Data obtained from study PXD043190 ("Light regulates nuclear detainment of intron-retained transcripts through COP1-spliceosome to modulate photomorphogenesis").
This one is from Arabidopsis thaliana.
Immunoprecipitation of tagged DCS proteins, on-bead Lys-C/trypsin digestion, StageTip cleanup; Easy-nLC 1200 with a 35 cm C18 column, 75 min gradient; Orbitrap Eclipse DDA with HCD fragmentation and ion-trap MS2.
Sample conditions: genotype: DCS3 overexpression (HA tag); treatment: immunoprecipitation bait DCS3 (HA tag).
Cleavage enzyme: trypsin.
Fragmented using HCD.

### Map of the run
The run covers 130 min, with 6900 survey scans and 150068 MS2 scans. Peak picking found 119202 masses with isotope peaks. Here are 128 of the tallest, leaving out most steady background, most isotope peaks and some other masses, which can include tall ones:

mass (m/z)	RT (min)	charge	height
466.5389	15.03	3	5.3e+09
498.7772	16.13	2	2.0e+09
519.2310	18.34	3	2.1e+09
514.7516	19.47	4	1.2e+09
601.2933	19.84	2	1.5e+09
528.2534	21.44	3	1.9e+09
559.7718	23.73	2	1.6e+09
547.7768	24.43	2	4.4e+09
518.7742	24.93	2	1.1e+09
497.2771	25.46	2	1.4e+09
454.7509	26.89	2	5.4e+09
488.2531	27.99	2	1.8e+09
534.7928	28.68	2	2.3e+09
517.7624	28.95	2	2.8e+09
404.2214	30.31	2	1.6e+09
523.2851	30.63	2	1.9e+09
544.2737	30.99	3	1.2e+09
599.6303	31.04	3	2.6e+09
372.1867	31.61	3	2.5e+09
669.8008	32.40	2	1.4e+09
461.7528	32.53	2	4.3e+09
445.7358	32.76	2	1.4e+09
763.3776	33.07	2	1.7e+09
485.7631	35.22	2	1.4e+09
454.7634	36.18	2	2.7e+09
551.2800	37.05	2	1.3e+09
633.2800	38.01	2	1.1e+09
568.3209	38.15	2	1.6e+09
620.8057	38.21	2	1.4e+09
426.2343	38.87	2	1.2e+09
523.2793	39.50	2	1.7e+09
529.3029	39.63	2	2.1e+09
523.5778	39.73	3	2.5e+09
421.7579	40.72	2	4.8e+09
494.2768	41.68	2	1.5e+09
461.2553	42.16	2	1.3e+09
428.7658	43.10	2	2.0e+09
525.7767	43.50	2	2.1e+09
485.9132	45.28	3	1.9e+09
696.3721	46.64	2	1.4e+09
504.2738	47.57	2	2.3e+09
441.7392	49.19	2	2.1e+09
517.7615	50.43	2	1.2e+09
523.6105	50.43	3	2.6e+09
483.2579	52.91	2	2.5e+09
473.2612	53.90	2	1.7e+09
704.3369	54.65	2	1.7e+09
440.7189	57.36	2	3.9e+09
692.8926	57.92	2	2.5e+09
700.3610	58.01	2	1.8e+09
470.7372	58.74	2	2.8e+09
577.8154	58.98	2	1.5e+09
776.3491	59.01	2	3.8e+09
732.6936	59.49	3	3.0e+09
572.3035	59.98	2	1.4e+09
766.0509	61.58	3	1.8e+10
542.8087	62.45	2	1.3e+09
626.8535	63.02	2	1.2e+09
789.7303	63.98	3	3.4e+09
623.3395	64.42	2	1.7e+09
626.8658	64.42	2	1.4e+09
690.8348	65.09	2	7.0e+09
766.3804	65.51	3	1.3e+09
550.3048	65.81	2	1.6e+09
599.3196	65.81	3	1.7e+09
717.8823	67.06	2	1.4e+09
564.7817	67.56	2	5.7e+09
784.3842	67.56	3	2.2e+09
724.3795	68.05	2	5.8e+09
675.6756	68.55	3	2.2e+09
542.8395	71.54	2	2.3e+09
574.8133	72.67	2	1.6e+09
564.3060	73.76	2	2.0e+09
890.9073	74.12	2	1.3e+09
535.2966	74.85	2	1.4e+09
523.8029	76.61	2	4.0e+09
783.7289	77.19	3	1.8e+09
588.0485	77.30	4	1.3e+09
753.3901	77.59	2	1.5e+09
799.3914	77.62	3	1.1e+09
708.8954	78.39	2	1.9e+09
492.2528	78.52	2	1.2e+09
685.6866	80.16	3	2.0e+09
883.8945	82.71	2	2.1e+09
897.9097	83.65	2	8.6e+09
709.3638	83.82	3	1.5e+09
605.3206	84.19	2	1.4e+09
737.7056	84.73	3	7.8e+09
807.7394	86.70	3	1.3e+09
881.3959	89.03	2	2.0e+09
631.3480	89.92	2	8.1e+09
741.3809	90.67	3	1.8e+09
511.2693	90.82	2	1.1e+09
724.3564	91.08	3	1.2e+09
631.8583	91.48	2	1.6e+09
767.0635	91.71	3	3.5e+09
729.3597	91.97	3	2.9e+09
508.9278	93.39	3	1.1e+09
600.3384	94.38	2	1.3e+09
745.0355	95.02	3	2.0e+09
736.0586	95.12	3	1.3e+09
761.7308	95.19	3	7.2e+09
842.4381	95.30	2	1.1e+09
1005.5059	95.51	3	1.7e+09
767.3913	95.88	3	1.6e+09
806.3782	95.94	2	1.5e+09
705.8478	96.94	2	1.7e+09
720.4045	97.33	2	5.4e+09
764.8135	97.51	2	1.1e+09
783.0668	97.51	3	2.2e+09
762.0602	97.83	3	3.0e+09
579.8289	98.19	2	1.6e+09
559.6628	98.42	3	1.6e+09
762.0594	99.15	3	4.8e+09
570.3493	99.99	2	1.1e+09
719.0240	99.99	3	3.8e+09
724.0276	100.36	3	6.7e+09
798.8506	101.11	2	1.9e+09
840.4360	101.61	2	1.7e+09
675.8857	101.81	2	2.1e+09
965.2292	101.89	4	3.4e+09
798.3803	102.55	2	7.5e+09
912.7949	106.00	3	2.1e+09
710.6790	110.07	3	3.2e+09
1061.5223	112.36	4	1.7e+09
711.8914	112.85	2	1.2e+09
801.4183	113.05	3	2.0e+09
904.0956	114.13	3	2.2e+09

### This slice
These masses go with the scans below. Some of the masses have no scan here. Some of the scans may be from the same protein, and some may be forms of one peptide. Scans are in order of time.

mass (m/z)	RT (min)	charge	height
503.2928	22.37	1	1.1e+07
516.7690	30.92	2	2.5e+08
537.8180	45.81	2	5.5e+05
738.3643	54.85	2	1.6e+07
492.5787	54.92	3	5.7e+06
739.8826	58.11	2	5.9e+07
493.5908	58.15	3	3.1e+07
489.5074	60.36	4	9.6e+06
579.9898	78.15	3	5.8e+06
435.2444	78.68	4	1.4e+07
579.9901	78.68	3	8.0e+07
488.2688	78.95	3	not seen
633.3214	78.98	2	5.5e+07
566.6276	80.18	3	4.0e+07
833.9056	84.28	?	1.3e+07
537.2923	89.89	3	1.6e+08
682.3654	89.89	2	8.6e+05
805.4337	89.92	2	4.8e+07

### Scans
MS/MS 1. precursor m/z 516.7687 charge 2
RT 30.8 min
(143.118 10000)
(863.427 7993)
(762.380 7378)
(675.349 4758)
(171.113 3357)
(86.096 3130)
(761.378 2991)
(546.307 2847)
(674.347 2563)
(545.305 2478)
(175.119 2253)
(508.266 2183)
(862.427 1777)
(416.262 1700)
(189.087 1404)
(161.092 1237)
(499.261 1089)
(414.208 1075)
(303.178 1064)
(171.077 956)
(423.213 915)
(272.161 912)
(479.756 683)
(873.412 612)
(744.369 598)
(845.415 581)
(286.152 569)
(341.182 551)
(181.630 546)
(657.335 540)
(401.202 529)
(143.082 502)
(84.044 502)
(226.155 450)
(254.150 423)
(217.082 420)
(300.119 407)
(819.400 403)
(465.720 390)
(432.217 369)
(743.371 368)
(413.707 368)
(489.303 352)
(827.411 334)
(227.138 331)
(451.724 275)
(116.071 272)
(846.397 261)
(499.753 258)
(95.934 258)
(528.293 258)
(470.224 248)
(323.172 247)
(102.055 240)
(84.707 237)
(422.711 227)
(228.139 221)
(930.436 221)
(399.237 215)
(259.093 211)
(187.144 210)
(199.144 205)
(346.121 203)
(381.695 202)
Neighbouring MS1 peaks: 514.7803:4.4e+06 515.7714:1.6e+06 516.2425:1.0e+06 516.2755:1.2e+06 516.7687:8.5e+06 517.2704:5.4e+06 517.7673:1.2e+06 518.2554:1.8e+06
Potential peptides:
#1 GLTSEELQR: almost certain, 99%
Ions assigned:
y1: 175.119
y2: 303.178
y3: 416.262
y4: 545.305
y5: 674.347
y6: 761.378
y7: 862.427
b2: 171.113
b3: 272.161
y2-17: 286.152
y3-17: 399.237
y6-18: 743.371
y7-18(2+): 422.711
b3-18: 254.150
b4-18: 341.182
b5-18: 470.224
a2: 143.118
internal TS-28: 161.092
internal TS-18: 171.077
internal TS: 189.087
internal SE: 217.082
internal EE: 259.093
immonium E-18: 84.044
immonium L/I: 86.096
immonium E: 102.055

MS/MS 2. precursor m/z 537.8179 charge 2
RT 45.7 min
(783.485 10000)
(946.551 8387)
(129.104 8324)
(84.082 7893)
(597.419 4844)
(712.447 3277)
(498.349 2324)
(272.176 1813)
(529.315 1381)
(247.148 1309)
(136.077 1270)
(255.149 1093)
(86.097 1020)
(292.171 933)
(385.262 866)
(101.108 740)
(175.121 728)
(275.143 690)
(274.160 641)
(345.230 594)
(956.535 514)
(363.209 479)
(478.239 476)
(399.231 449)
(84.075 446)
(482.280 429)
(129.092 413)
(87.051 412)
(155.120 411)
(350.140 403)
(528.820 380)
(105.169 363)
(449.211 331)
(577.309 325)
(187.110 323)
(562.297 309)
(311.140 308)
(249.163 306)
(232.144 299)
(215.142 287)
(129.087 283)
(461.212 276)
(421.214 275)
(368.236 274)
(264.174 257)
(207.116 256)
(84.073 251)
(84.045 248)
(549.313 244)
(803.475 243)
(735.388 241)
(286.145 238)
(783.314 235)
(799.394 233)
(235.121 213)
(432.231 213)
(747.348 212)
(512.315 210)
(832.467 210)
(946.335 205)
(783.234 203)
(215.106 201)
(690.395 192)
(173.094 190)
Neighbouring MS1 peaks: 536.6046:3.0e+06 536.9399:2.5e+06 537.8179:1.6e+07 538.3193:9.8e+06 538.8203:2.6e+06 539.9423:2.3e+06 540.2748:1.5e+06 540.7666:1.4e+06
Potential peptides:
#1 KYADVIIPR: almost certain, 99%
Ions assigned:
y1: 175.121
y2: 272.176
y3: 385.262
y4: 498.349
y5: 597.419
y6: 712.447
y7: 783.485
y8: 946.551
b2: 292.171
b3: 363.209
b4: 478.239
b5: 577.309
b6: 690.395
b7: 803.475
y2-17: 255.149
y3-17: 368.236
b2-18: 274.160
b2-17: 275.143
b4-17: 461.212
a1: 101.108
a2: 264.174
a5: 549.313
p-18(2+): 528.820
p-17(2+): 529.315
internal DV-28: 187.110
internal DV: 215.106
internal ADV: 286.145
internal YAD: 350.140
internal ADVI: 399.231
internal YADV: 449.211
immonium K-17: 84.082
immonium L/I: 86.097
immonium Y: 136.077

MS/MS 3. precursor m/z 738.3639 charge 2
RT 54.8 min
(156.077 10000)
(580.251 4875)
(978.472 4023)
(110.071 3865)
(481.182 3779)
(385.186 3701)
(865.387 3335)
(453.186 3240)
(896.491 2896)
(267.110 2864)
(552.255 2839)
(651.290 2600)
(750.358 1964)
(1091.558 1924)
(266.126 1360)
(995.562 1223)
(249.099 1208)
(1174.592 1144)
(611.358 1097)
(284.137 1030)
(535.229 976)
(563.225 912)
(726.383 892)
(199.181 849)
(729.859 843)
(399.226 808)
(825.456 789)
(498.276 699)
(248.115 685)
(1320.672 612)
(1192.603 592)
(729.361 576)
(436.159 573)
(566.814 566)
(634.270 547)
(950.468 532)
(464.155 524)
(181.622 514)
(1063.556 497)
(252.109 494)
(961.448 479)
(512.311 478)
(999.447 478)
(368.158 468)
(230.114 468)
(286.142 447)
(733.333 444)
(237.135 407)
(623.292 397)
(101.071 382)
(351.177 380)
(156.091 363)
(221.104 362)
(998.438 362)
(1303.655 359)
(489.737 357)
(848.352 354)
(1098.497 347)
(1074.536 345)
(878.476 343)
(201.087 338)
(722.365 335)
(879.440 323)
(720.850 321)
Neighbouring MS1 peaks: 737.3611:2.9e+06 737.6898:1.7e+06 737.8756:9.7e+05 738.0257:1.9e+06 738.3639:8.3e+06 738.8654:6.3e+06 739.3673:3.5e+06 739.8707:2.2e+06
Potential peptides:
#1 GGDNHVAVDLITQH: almost certain, 99%
Ions assigned:
y1: 156.077
y2: 284.137
y3: 385.186
y4: 498.276
y5: 611.358
y6: 726.383
y7: 825.456
y8: 896.491
y9: 995.562
y10(2+): 566.814
b5: 481.182
b6: 580.251
b7: 651.290
b8: 750.358
b9: 865.387
b10: 978.472
b10(2+): 489.737
b11: 1091.558
b12: 1192.603
b13: 1320.672
y2-18: 266.126
y2-17: 267.110
y3-17: 368.158
y8-18: 878.476
b5-17: 464.155
b6-17: 563.225
b7-17: 634.270
b8-17: 733.333
b9-17: 848.352
b10-17: 961.448
b11-17: 1074.536
b12-18: 1174.592
a5: 453.186
a6: 552.255
a7: 623.292
a8: 722.365
a11: 1063.556
p-18(2+): 729.361
p-17(2+): 729.859
internal TQ: 230.114
internal HV: 237.135
internal NH: 252.109
internal AVD: 286.142
internal AVDL: 399.226
immonium Q: 101.071
immonium H: 110.071

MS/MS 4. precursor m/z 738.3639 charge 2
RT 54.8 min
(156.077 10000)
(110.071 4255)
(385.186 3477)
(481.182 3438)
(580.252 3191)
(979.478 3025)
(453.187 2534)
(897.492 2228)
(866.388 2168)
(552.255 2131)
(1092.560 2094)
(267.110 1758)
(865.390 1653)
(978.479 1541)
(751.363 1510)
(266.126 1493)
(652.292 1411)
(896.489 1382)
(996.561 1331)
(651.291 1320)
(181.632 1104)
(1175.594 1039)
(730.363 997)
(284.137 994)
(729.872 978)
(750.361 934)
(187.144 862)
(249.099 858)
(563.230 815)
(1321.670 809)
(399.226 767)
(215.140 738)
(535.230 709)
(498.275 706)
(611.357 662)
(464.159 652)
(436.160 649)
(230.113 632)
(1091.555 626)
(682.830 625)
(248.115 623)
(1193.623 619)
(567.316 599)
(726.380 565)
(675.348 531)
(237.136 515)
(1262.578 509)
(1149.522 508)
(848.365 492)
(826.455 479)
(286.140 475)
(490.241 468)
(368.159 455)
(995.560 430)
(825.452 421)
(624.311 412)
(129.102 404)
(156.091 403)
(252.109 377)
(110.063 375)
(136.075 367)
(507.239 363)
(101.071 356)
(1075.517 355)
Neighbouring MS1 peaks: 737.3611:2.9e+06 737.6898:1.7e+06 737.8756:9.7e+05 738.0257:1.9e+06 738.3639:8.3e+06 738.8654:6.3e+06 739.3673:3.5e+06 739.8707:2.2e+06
The same precursor as scan 3 and at about the same time. Recurring here: that scan's y2, y3, y4, y5, y6, y7, y8 and y9.
Potential peptides:
#1 GGDNHVAVDLITQH: almost certain, 99%
Ions assigned:
y1: 156.077
y2: 284.137
y3: 385.186
y4: 498.275
y5: 611.357
y6: 726.380
y7: 825.452
y8: 896.489
y9: 995.560
b5: 481.182
b6: 580.252
b7: 651.291
b8: 750.361
b9: 865.390
b10: 978.479
b11: 1091.555
y2-18: 266.126
y2-17: 267.110
y3-17: 368.159
b5-17: 464.159
b6-17: 563.230
b9-17: 848.365
a5: 453.187
a6: 552.255
internal IT-28: 187.144
internal IT: 215.140
internal TQ: 230.113
internal HV: 237.136
internal NH: 252.109
internal AVD: 286.140
internal AVDL: 399.226
immonium Q: 101.071
immonium H: 110.071

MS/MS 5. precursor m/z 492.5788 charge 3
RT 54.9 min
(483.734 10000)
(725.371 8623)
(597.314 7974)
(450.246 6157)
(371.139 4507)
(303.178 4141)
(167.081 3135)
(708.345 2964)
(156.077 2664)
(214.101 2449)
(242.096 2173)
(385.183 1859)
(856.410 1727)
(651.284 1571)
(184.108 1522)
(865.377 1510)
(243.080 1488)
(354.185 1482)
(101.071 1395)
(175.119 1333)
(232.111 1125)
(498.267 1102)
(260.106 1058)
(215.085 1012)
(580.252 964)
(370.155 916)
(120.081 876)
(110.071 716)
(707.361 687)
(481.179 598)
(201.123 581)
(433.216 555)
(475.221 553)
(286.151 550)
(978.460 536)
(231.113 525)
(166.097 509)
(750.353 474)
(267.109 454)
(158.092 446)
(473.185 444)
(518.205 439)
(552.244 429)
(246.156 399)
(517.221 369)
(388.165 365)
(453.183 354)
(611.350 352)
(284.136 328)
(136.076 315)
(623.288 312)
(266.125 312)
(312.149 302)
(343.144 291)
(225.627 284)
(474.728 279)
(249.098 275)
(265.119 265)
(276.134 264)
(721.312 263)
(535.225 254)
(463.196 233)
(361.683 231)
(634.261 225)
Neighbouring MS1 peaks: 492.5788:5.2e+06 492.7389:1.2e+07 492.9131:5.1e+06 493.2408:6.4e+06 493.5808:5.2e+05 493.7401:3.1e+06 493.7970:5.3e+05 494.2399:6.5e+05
The same neutral mass as scan 3, in a different charge state and at about the same time. The peaks in common include that scan's b8, b9, b10, y1, y2, y3, y4 and y5.
Potential peptides:
#1 GGDNHVAVDLITQH: highly likely, 90%
Ions assigned:
y1: 156.077
y2: 284.136
y3: 385.183
y4: 498.267
y5: 611.350
b5: 481.179
b6: 580.252
b7: 651.284
b8: 750.353
b9: 865.377
b10: 978.460
y2-18: 266.125
y2-17: 267.109
b7-17: 634.261
a5: 453.183
a7: 623.288
immonium Q: 101.071
immonium H: 110.071

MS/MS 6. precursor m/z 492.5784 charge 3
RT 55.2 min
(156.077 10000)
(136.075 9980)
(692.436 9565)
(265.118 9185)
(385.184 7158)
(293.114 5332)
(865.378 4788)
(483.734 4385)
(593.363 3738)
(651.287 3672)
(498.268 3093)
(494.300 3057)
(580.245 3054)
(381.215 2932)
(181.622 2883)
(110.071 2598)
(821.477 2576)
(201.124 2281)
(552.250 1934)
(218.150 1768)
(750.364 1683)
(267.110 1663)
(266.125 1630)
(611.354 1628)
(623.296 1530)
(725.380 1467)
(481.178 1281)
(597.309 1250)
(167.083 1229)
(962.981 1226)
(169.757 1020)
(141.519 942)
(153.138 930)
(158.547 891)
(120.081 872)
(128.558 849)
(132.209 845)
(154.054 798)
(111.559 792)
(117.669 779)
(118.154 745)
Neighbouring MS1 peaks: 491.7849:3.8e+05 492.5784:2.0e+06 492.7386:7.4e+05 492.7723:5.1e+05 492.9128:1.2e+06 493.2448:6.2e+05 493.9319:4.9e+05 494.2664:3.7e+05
Same neutral mass as scan 3, at another charge and at about the same time. Shared peaks include that scan's b6, b7, b8, b9, y1, y3, y4 and y5.
Potential peptides:
#1 GGDNHVAVDLITQH: almost certain, 99%
Ions assigned:
y1: 156.077
y3: 385.184
y4: 498.268
y5: 611.354
b5: 481.178
b6: 580.245
b7: 651.287
b8: 750.364
b9: 865.378
y2-18: 266.125
y2-17: 267.110
a6: 552.250
a7: 623.296
immonium H: 110.071

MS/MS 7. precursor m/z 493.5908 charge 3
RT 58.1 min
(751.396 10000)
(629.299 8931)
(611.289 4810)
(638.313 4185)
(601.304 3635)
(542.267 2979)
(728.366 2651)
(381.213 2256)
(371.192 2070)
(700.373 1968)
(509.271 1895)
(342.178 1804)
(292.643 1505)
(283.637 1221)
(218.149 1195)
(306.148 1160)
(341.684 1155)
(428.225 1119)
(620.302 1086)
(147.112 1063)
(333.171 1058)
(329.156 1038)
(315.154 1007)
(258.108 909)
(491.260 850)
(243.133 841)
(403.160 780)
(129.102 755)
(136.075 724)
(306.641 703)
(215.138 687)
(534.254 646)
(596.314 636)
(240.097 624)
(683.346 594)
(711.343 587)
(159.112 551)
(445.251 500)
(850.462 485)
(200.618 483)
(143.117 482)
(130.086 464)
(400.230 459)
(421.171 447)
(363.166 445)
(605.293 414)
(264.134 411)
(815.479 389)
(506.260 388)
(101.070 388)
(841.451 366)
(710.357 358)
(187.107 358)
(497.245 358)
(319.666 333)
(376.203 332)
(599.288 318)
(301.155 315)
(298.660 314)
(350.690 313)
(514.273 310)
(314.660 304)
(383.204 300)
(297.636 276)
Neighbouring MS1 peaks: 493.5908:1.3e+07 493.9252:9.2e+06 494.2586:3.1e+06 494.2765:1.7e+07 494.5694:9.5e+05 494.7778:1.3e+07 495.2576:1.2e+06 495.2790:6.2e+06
Potential peptides:
#1 GRDVNSVLEQYAK: almost certain, 99%
Ions assigned:
y1: 147.112
y2: 218.149
y3: 381.213
y4: 509.271
y5: 638.313
y6: 751.396
y6(2+): 376.203
y7: 850.462
b3: 329.156
b4: 428.225
b5: 542.267
b6: 629.299
b6(2+): 315.154
b7: 728.366
b8: 841.451
y1-18: 129.102
y1-17: 130.086
y4-18: 491.260
y5-18: 620.302
b6-18: 611.289
b6-18(2+): 306.148
b6-17(2+): 306.641
b7-18: 710.357
b7-17: 711.343
a4: 400.230
a5: 514.273
a6: 601.304
a7: 700.373
internal SV-28: 159.112
internal SV: 187.107
internal LE-28: 215.138
internal EQ-18: 240.097
internal LE: 243.133
internal EQ: 258.108
internal QYA: 363.166
internal LEQ: 371.192
internal EQY-18: 403.160
internal EQY: 421.171
internal LEQY: 534.254
immonium Q: 101.070
immonium Y: 136.075

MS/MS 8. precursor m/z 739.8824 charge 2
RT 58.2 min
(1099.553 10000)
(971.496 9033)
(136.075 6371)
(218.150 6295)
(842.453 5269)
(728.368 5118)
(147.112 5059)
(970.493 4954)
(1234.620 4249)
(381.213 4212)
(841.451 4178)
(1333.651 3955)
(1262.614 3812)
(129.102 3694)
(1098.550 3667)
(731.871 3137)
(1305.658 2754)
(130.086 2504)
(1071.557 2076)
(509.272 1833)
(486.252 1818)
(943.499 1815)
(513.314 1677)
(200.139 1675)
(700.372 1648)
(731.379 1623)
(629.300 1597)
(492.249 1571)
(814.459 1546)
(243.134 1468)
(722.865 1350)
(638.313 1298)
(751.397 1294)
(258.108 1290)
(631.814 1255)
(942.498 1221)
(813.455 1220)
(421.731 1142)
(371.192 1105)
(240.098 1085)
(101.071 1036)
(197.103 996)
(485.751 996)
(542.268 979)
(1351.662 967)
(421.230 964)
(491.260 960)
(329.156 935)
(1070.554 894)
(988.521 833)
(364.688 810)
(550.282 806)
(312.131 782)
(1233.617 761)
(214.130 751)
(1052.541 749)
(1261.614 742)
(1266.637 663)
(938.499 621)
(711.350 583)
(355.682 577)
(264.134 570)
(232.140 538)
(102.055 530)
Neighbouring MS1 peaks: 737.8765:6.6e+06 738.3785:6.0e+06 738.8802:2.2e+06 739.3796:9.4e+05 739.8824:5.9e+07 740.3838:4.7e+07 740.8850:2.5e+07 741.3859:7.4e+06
The same neutral mass as scan 7, in a different charge state and at about the same time. Shared peaks include scan 7's b7, b8, y1, y2, y3, y4, y5 and y6.
Potential peptides:
#1 GRDVNSVLEQYAK: almost certain, 99%
Ions assigned:
y1: 147.112
y2: 218.150
y3: 381.213
y4: 509.272
y5: 638.313
y6: 751.397
b2: 214.130
b3: 329.156
b5: 542.268
b6: 629.300
b7: 728.368
b7(2+): 364.688
b8: 841.451
b8(2+): 421.230
b9: 970.493
b9(2+): 485.751
b10: 1098.550
b11: 1261.614
y1-18: 129.102
y1-17: 130.086
y2-18: 200.139
y4-18: 491.260
y4-17: 492.249
b2-17: 197.103
b3-17: 312.131
b7-18(2+): 355.682
a7: 700.372
a8: 813.455
a9: 942.498
a10: 1070.554
a11: 1233.617
internal EQ-18: 240.098
internal LE: 243.134
internal EQ: 258.108
internal LEQ: 371.192
immonium Q: 101.071
immonium E: 102.055
immonium Y: 136.075

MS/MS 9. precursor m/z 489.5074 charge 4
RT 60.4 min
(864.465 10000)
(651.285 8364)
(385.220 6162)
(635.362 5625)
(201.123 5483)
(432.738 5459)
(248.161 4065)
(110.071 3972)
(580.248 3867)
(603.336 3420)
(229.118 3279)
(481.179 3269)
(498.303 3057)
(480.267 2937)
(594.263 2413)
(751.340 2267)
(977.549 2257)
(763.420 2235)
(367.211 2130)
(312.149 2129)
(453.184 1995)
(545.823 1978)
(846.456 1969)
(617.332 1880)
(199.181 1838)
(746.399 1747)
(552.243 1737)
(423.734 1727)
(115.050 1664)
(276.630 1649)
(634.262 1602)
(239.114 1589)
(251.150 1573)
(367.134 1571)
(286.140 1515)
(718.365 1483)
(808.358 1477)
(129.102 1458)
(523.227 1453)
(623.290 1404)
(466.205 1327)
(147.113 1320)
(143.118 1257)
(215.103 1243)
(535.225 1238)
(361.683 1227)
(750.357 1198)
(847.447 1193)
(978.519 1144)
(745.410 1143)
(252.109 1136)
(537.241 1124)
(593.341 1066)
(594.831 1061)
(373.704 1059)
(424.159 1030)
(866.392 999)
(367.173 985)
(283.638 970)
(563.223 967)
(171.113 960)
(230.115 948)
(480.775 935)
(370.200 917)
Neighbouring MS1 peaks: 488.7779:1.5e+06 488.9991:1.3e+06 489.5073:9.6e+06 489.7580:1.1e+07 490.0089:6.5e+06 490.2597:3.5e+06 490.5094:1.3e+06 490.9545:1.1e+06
Compared with scan 5, the neutral mass is about 479.29 Da heavier. Shared peaks include scan 5's b5, b6, b7 and b8. Moved by the same mass: that scan's y1 to 635.362 (y5 here), y2 to 763.420 (y6 here), y3 to 864.465 (y7 here), y4 to 977.549 (y8 here).
Potential peptides:
#1 GGDNHVAVDLITQHIHTK: almost certain, 99%
Ions assigned:
y1: 147.113
y2: 248.161
y3: 385.220
y4: 498.303
y5: 635.362
y6: 763.420
y7: 864.465
y7(2+): 432.738
y8: 977.549
y9(2+): 545.823
y10(2+): 603.336
b2: 115.050
b5: 481.179
b6: 580.248
b7: 651.285
b8: 750.357
y1-18: 129.102
y3-18: 367.211
y6-18: 745.410
y6-17: 746.399
y6-17(2+): 373.704
y7-18: 846.456
y7-17: 847.447
y7-18(2+): 423.734
b6-17: 563.223
b7-17: 634.262
a5: 453.184
a7: 623.290
internal VA-28: 143.118
internal VA: 171.113
internal DL-28: 201.123
internal VD: 215.103
internal DL: 229.118
internal TQ: 230.115
internal HT: 239.114
internal HI: 251.150
internal NH: 252.109
internal AVD: 286.140
internal DNH: 367.134
internal TQH: 367.173
internal GDNH: 424.159
internal DNHV: 466.205
immonium H: 110.071

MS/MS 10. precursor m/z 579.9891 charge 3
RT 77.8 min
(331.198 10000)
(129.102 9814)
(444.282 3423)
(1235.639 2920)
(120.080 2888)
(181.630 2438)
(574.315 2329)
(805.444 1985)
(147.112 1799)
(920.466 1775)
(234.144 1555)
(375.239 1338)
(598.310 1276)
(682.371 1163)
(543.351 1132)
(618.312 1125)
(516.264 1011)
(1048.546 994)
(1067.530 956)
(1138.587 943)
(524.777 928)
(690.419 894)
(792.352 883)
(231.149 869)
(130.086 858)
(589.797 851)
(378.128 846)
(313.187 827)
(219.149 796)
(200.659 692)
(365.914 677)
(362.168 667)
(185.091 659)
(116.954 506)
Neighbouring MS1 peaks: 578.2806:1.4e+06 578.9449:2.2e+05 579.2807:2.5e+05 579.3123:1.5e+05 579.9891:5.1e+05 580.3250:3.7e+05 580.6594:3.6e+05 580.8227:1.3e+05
Potential peptides:
#1 KFVKPAFDDFVLPSK: almost certain, 99%
Ions assigned:
y1: 147.112
y2: 234.144
y3: 331.198
y4: 444.282
y5: 543.351
y6: 690.419
y7: 805.444
y8: 920.466
y9: 1067.530
y10: 1138.587
y11: 1235.639
y11(2+): 618.312
y12(2+): 682.371
b3: 375.239
b9: 1048.546
b9(2+): 524.777
b10(2+): 598.310
y1-18: 129.102
y1-17: 130.086
y3-18: 313.187
b9-17(2+): 516.264
b10-17(2+): 589.797
p-17(3+): 574.315
internal PS: 185.091
internal DFV: 362.168
internal FDD: 378.128
immonium F: 120.080

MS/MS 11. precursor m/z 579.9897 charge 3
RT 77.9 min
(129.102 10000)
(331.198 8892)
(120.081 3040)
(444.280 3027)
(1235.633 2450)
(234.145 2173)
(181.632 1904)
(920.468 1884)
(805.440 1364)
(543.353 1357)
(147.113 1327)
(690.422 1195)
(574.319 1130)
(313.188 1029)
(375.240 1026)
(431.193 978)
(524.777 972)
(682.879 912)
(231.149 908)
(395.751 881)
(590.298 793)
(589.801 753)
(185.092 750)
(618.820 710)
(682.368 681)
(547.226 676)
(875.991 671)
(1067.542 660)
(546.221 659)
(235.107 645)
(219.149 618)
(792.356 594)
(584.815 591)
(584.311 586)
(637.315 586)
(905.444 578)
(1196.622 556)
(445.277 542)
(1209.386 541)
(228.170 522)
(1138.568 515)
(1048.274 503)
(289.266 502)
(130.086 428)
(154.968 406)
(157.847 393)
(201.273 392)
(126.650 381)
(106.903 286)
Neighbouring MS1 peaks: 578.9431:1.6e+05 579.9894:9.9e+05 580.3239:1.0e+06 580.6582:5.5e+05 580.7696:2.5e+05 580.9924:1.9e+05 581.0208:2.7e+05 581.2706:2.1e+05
The same precursor as scan 10 and at about the same time. Shared peaks include that scan's y4, y5, y6, y7, y8, y9, y11 and y12(2+).
Potential peptides:
#1 KFVKPAFDDFVLPSK: almost certain, 99%
Ions assigned:
y1: 147.113
y2: 234.145
y3: 331.198
y4: 444.280
y5: 543.353
y6: 690.422
y7: 805.440
y8: 920.468
y9: 1067.542
y11: 1235.633
y12(2+): 682.368
b3: 375.240
b9(2+): 524.777
y1-18: 129.102
y1-17: 130.086
y3-18: 313.188
b10-17(2+): 589.801
p-17(3+): 574.319
internal PS: 185.092
internal VK: 228.170
internal PAFD: 431.193
internal PAFDD: 546.221
immonium F: 120.081
b10-17(2+) 13C: 590.298

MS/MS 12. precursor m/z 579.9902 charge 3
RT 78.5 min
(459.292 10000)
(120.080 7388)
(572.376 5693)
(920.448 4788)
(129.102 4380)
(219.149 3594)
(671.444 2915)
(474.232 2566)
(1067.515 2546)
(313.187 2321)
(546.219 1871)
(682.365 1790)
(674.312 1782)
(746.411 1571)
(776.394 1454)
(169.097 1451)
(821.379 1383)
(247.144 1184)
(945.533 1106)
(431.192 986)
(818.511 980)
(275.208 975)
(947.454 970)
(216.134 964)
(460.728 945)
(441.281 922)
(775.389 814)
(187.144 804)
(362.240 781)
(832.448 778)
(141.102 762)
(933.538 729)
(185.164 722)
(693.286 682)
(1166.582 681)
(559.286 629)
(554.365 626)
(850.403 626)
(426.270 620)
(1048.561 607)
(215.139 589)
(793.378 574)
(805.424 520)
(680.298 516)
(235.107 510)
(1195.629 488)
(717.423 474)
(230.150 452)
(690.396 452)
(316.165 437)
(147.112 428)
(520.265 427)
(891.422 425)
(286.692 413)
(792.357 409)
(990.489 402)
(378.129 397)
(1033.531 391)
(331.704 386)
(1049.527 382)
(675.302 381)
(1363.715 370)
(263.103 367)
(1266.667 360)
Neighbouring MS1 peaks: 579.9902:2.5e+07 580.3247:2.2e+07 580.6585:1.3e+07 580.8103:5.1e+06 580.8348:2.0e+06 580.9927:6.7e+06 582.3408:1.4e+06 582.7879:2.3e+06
Potential peptides:
#1 FVKPAFDDFVLPSKK: almost certain, 99%
Ions assigned:
y1: 147.112
y2: 275.208
y3: 362.240
y4: 459.292
y4(2+): 230.150
y5: 572.376
y5(2+): 286.692
y6: 671.444
y7: 818.511
y8: 933.538
y9: 1048.561
y10: 1195.629
y11: 1266.667
y12: 1363.715
y12(2+): 682.365
y13(2+): 746.411
b2: 247.144
b6: 690.396
b7: 805.424
b8: 920.448
b8(2+): 460.728
b9: 1067.515
b10: 1166.582
y1-18: 129.102
y4-18: 441.281
y5-18: 554.365
a2: 219.149
internal PA-28: 141.102
internal PA: 169.097
internal SK: 216.134
internal FD-28: 235.107
internal FD: 263.103
internal PSK: 313.187
internal PAF: 316.165
internal FDD: 378.129
internal LPSK: 426.270
internal PAFD: 431.192
internal PAFDD: 546.219
internal PAFDDF: 693.286
immonium F: 120.080
Probably co-isolated: VIPGLGEFGDR, charge 2, m/z 580.31; its peaks: y6 680.298, y7 793.378, y8 850.403, y9 947.454

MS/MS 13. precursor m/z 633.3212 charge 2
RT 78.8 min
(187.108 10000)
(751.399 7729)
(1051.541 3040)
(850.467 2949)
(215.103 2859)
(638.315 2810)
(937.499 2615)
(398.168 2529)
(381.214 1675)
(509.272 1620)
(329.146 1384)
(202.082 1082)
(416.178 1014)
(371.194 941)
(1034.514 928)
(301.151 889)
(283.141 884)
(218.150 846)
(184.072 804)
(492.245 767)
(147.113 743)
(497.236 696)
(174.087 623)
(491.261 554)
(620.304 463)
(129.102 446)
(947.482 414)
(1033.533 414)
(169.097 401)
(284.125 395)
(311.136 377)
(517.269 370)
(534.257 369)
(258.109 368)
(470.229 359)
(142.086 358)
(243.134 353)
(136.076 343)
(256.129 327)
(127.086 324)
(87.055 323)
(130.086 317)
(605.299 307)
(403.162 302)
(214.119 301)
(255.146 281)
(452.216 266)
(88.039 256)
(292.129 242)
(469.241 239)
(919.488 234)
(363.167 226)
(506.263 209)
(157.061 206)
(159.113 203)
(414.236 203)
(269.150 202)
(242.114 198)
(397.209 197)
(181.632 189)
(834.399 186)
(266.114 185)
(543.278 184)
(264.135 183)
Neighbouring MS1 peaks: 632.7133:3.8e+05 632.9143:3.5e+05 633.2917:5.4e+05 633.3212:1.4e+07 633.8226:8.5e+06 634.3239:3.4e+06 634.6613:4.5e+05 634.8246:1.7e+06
Compared with scan 8, the neutral mass is about 213.12 Da lighter. Shared peaks include that scan's y1, y2, y3, y4, y5 and y6. Shifted by that mass: scan 8's b5 to 329.146 (b3 here), b6 to 416.178 (b4 here).
Potential peptides:
#1 DVNSVLEQYAK: almost certain, 99%
Ions assigned:
y1: 147.113
y2: 218.150
y3: 381.214
y4: 509.272
y5: 638.315
y6: 751.399
y7: 850.467
y8: 937.499
y9: 1051.541
b2: 215.103
b3: 329.146
b4: 416.178
y1-18: 129.102
y1-17: 130.086
y4-18: 491.261
y4-17: 492.245
y5-18: 620.304
y8-18: 919.488
y9-18: 1033.533
y9-17: 1034.514
y9-18(2+): 517.269
b3-18: 311.136
b4-18: 398.168
b5-18: 497.236
a1: 88.039
a2: 187.108
a3: 301.151
internal NS-28: 174.087
internal NS-18: 184.072
internal NS: 202.082
internal VN: 214.119
internal LE: 243.134
internal EQ: 258.109
internal QY-28: 264.135
internal QY: 292.129
internal QYA: 363.167
internal LEQ: 371.194
internal NSVL: 414.236
internal LEQY: 534.257
immonium N: 87.055
immonium Y: 136.076

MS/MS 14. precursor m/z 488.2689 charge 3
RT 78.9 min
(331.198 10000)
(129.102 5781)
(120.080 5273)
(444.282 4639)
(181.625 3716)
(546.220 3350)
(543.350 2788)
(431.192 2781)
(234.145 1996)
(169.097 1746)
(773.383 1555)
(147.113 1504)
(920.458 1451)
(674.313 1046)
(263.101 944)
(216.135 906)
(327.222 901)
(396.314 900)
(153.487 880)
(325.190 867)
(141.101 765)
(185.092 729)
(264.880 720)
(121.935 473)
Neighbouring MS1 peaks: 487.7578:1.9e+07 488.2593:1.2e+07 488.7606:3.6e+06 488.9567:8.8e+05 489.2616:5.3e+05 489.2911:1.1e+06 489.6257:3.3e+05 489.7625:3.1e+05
Relative to scan 10, the neutral mass is about 275.16 Da lighter. Recurring here: that scan's y1, y2, y3, y4 and y5. Moved by the same mass: that scan's b9 to 773.383 (b7 here).
Potential peptides:
#1 VKPAFDDFVLPSK: almost certain, 99%
Ions assigned:
y1: 147.113
y2: 234.145
y3: 331.198
y4: 444.282
y5: 543.350
b7: 773.383
b8: 920.458
y1-18: 129.102
y2-18: 216.135
internal PA-28: 141.101
internal PA: 169.097
internal PS: 185.092
internal FD: 263.101
internal PAFD: 431.192
internal PAFDD: 546.220
immonium F: 120.080

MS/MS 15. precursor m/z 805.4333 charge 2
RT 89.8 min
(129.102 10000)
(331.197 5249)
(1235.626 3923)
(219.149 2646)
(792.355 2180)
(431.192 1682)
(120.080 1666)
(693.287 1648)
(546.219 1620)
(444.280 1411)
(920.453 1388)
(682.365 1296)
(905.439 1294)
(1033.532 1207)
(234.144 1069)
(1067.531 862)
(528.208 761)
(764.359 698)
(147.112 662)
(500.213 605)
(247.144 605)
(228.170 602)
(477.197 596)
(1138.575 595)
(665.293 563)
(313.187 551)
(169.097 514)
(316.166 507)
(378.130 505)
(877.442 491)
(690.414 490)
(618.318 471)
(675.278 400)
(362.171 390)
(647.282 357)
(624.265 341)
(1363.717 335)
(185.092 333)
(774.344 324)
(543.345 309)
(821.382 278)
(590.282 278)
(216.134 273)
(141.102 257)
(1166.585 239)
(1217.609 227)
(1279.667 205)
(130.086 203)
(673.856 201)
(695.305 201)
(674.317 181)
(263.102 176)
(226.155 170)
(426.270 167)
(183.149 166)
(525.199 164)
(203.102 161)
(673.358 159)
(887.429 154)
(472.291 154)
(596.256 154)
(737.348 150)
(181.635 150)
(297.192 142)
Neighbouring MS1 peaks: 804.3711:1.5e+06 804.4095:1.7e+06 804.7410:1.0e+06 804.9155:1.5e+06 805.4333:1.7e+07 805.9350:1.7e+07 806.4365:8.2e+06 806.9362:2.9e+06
Relative to scan 10, the neutral mass is about 128.09 Da lighter. Recurring here: that scan's y3, y4, y5, y6, y10, y11, y11(2+) and y12(2+). Shifted by that mass: that scan's b3 to 247.144 (b2 here), b9 to 920.453 (b8 here).
Potential peptides:
#1 FVKPAFDDFVLPSK: almost certain, 99%
Ions assigned:
y1: 147.112
y2: 234.144
y3: 331.197
y4: 444.280
y5: 543.345
y6: 690.414
y10: 1138.575
y11: 1235.626
y11(2+): 618.318
y12: 1363.717
y12(2+): 682.365
b2: 247.144
b4: 472.291
b8: 920.453
b10: 1166.585
b11: 1279.667
y1-18: 129.102
y1-17: 130.086
y2-18: 216.134
y3-18: 313.187
y4-18: 426.270
y11-18: 1217.609
y12-17(2+): 673.856
a2: 219.149
internal PA-28: 141.102
internal PA: 169.097
internal PS: 185.092
internal KP: 226.155
internal VK: 228.170
internal FD: 263.102
internal KPA: 297.192
internal PAF: 316.166
internal DFV: 362.171
internal FDD: 378.130
internal PAFD: 431.192
internal DDFV: 477.197
internal FDDF: 525.199
internal PAFDD: 546.219
internal PAFDDF: 693.287
immonium F: 120.080

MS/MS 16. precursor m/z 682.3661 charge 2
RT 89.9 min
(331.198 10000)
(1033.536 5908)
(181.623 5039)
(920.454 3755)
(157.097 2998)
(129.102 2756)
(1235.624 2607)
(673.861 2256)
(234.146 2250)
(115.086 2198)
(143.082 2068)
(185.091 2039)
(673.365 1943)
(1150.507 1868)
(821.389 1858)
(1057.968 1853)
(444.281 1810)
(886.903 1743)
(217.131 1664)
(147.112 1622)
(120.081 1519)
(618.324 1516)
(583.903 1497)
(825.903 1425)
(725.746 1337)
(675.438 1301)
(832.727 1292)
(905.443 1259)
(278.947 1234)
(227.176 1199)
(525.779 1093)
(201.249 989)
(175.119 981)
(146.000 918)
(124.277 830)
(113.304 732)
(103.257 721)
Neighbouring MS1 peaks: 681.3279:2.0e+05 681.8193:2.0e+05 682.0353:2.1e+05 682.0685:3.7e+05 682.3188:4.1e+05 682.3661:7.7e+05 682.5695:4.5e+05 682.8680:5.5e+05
Relative to scan 14, the neutral mass is about 99.07 Da lighter. Recurring here: scan 14's y1, y2, y3 and y4. Shifted by that mass: that scan's b8 to 821.389 (b7 here).
Potential peptides:
#1 KPAFDDFVLPSK: almost certain, 99%
Ions assigned:
y1: 147.112
y2: 234.146
y3: 331.198
y4: 444.281
y11: 1235.624
y11(2+): 618.324
b7: 821.389
b8: 920.454
b9: 1033.536
y1-18: 129.102
p-18(2+): 673.365
p-17(2+): 673.861
internal PS-28: 157.097
internal PS: 185.091
immonium F: 120.081

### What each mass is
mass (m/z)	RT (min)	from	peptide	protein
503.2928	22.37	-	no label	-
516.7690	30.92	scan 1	GLTSEELQR	UKL1
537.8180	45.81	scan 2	KYADVIIPR	UKL1 (or a close relative)
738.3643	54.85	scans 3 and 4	GGDNHVAVDLITQH	UKL1
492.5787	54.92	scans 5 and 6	GGDNHVAVDLITQH	UKL1
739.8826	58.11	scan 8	GRDVNSVLEQYAK	UKL1
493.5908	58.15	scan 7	GRDVNSVLEQYAK	UKL1
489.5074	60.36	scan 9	GGDNHVAVDLITQHIHTK	UKL1
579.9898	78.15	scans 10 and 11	KFVKPAFDDFVLPSK	UKL1 (or a close relative)
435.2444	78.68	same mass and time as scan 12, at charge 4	FVKPAFDDFVLPSKK	UKL1 (or a close relative)
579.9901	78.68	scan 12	FVKPAFDDFVLPSKK	UKL1 (or a close relative)
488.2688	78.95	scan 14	VKPAFDDFVLPSK	UKL1 (or a close relative)
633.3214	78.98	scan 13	DVNSVLEQYAK	UKL1
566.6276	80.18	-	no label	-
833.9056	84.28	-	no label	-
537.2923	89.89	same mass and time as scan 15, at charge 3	FVKPAFDDFVLPSK	UKL1 (or a close relative)
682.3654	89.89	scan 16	KPAFDDFVLPSK	UKL1 (or a close relative)
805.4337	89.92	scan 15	FVKPAFDDFVLPSK	UKL1 (or a close relative)

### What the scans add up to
- Scans 1, 2, 3, 4, 5, 6, 7, 8, 9, 10, 11, 12, 13, 14, 15 and 16: 11 peptides of Uridine/cytidine kinase UKL1, chloroplastic (UKL1, Q9FKS0). These scans cover residues 102-110 and 209-262 of its 486 residues. 6 of the peptides could also come from a close relative.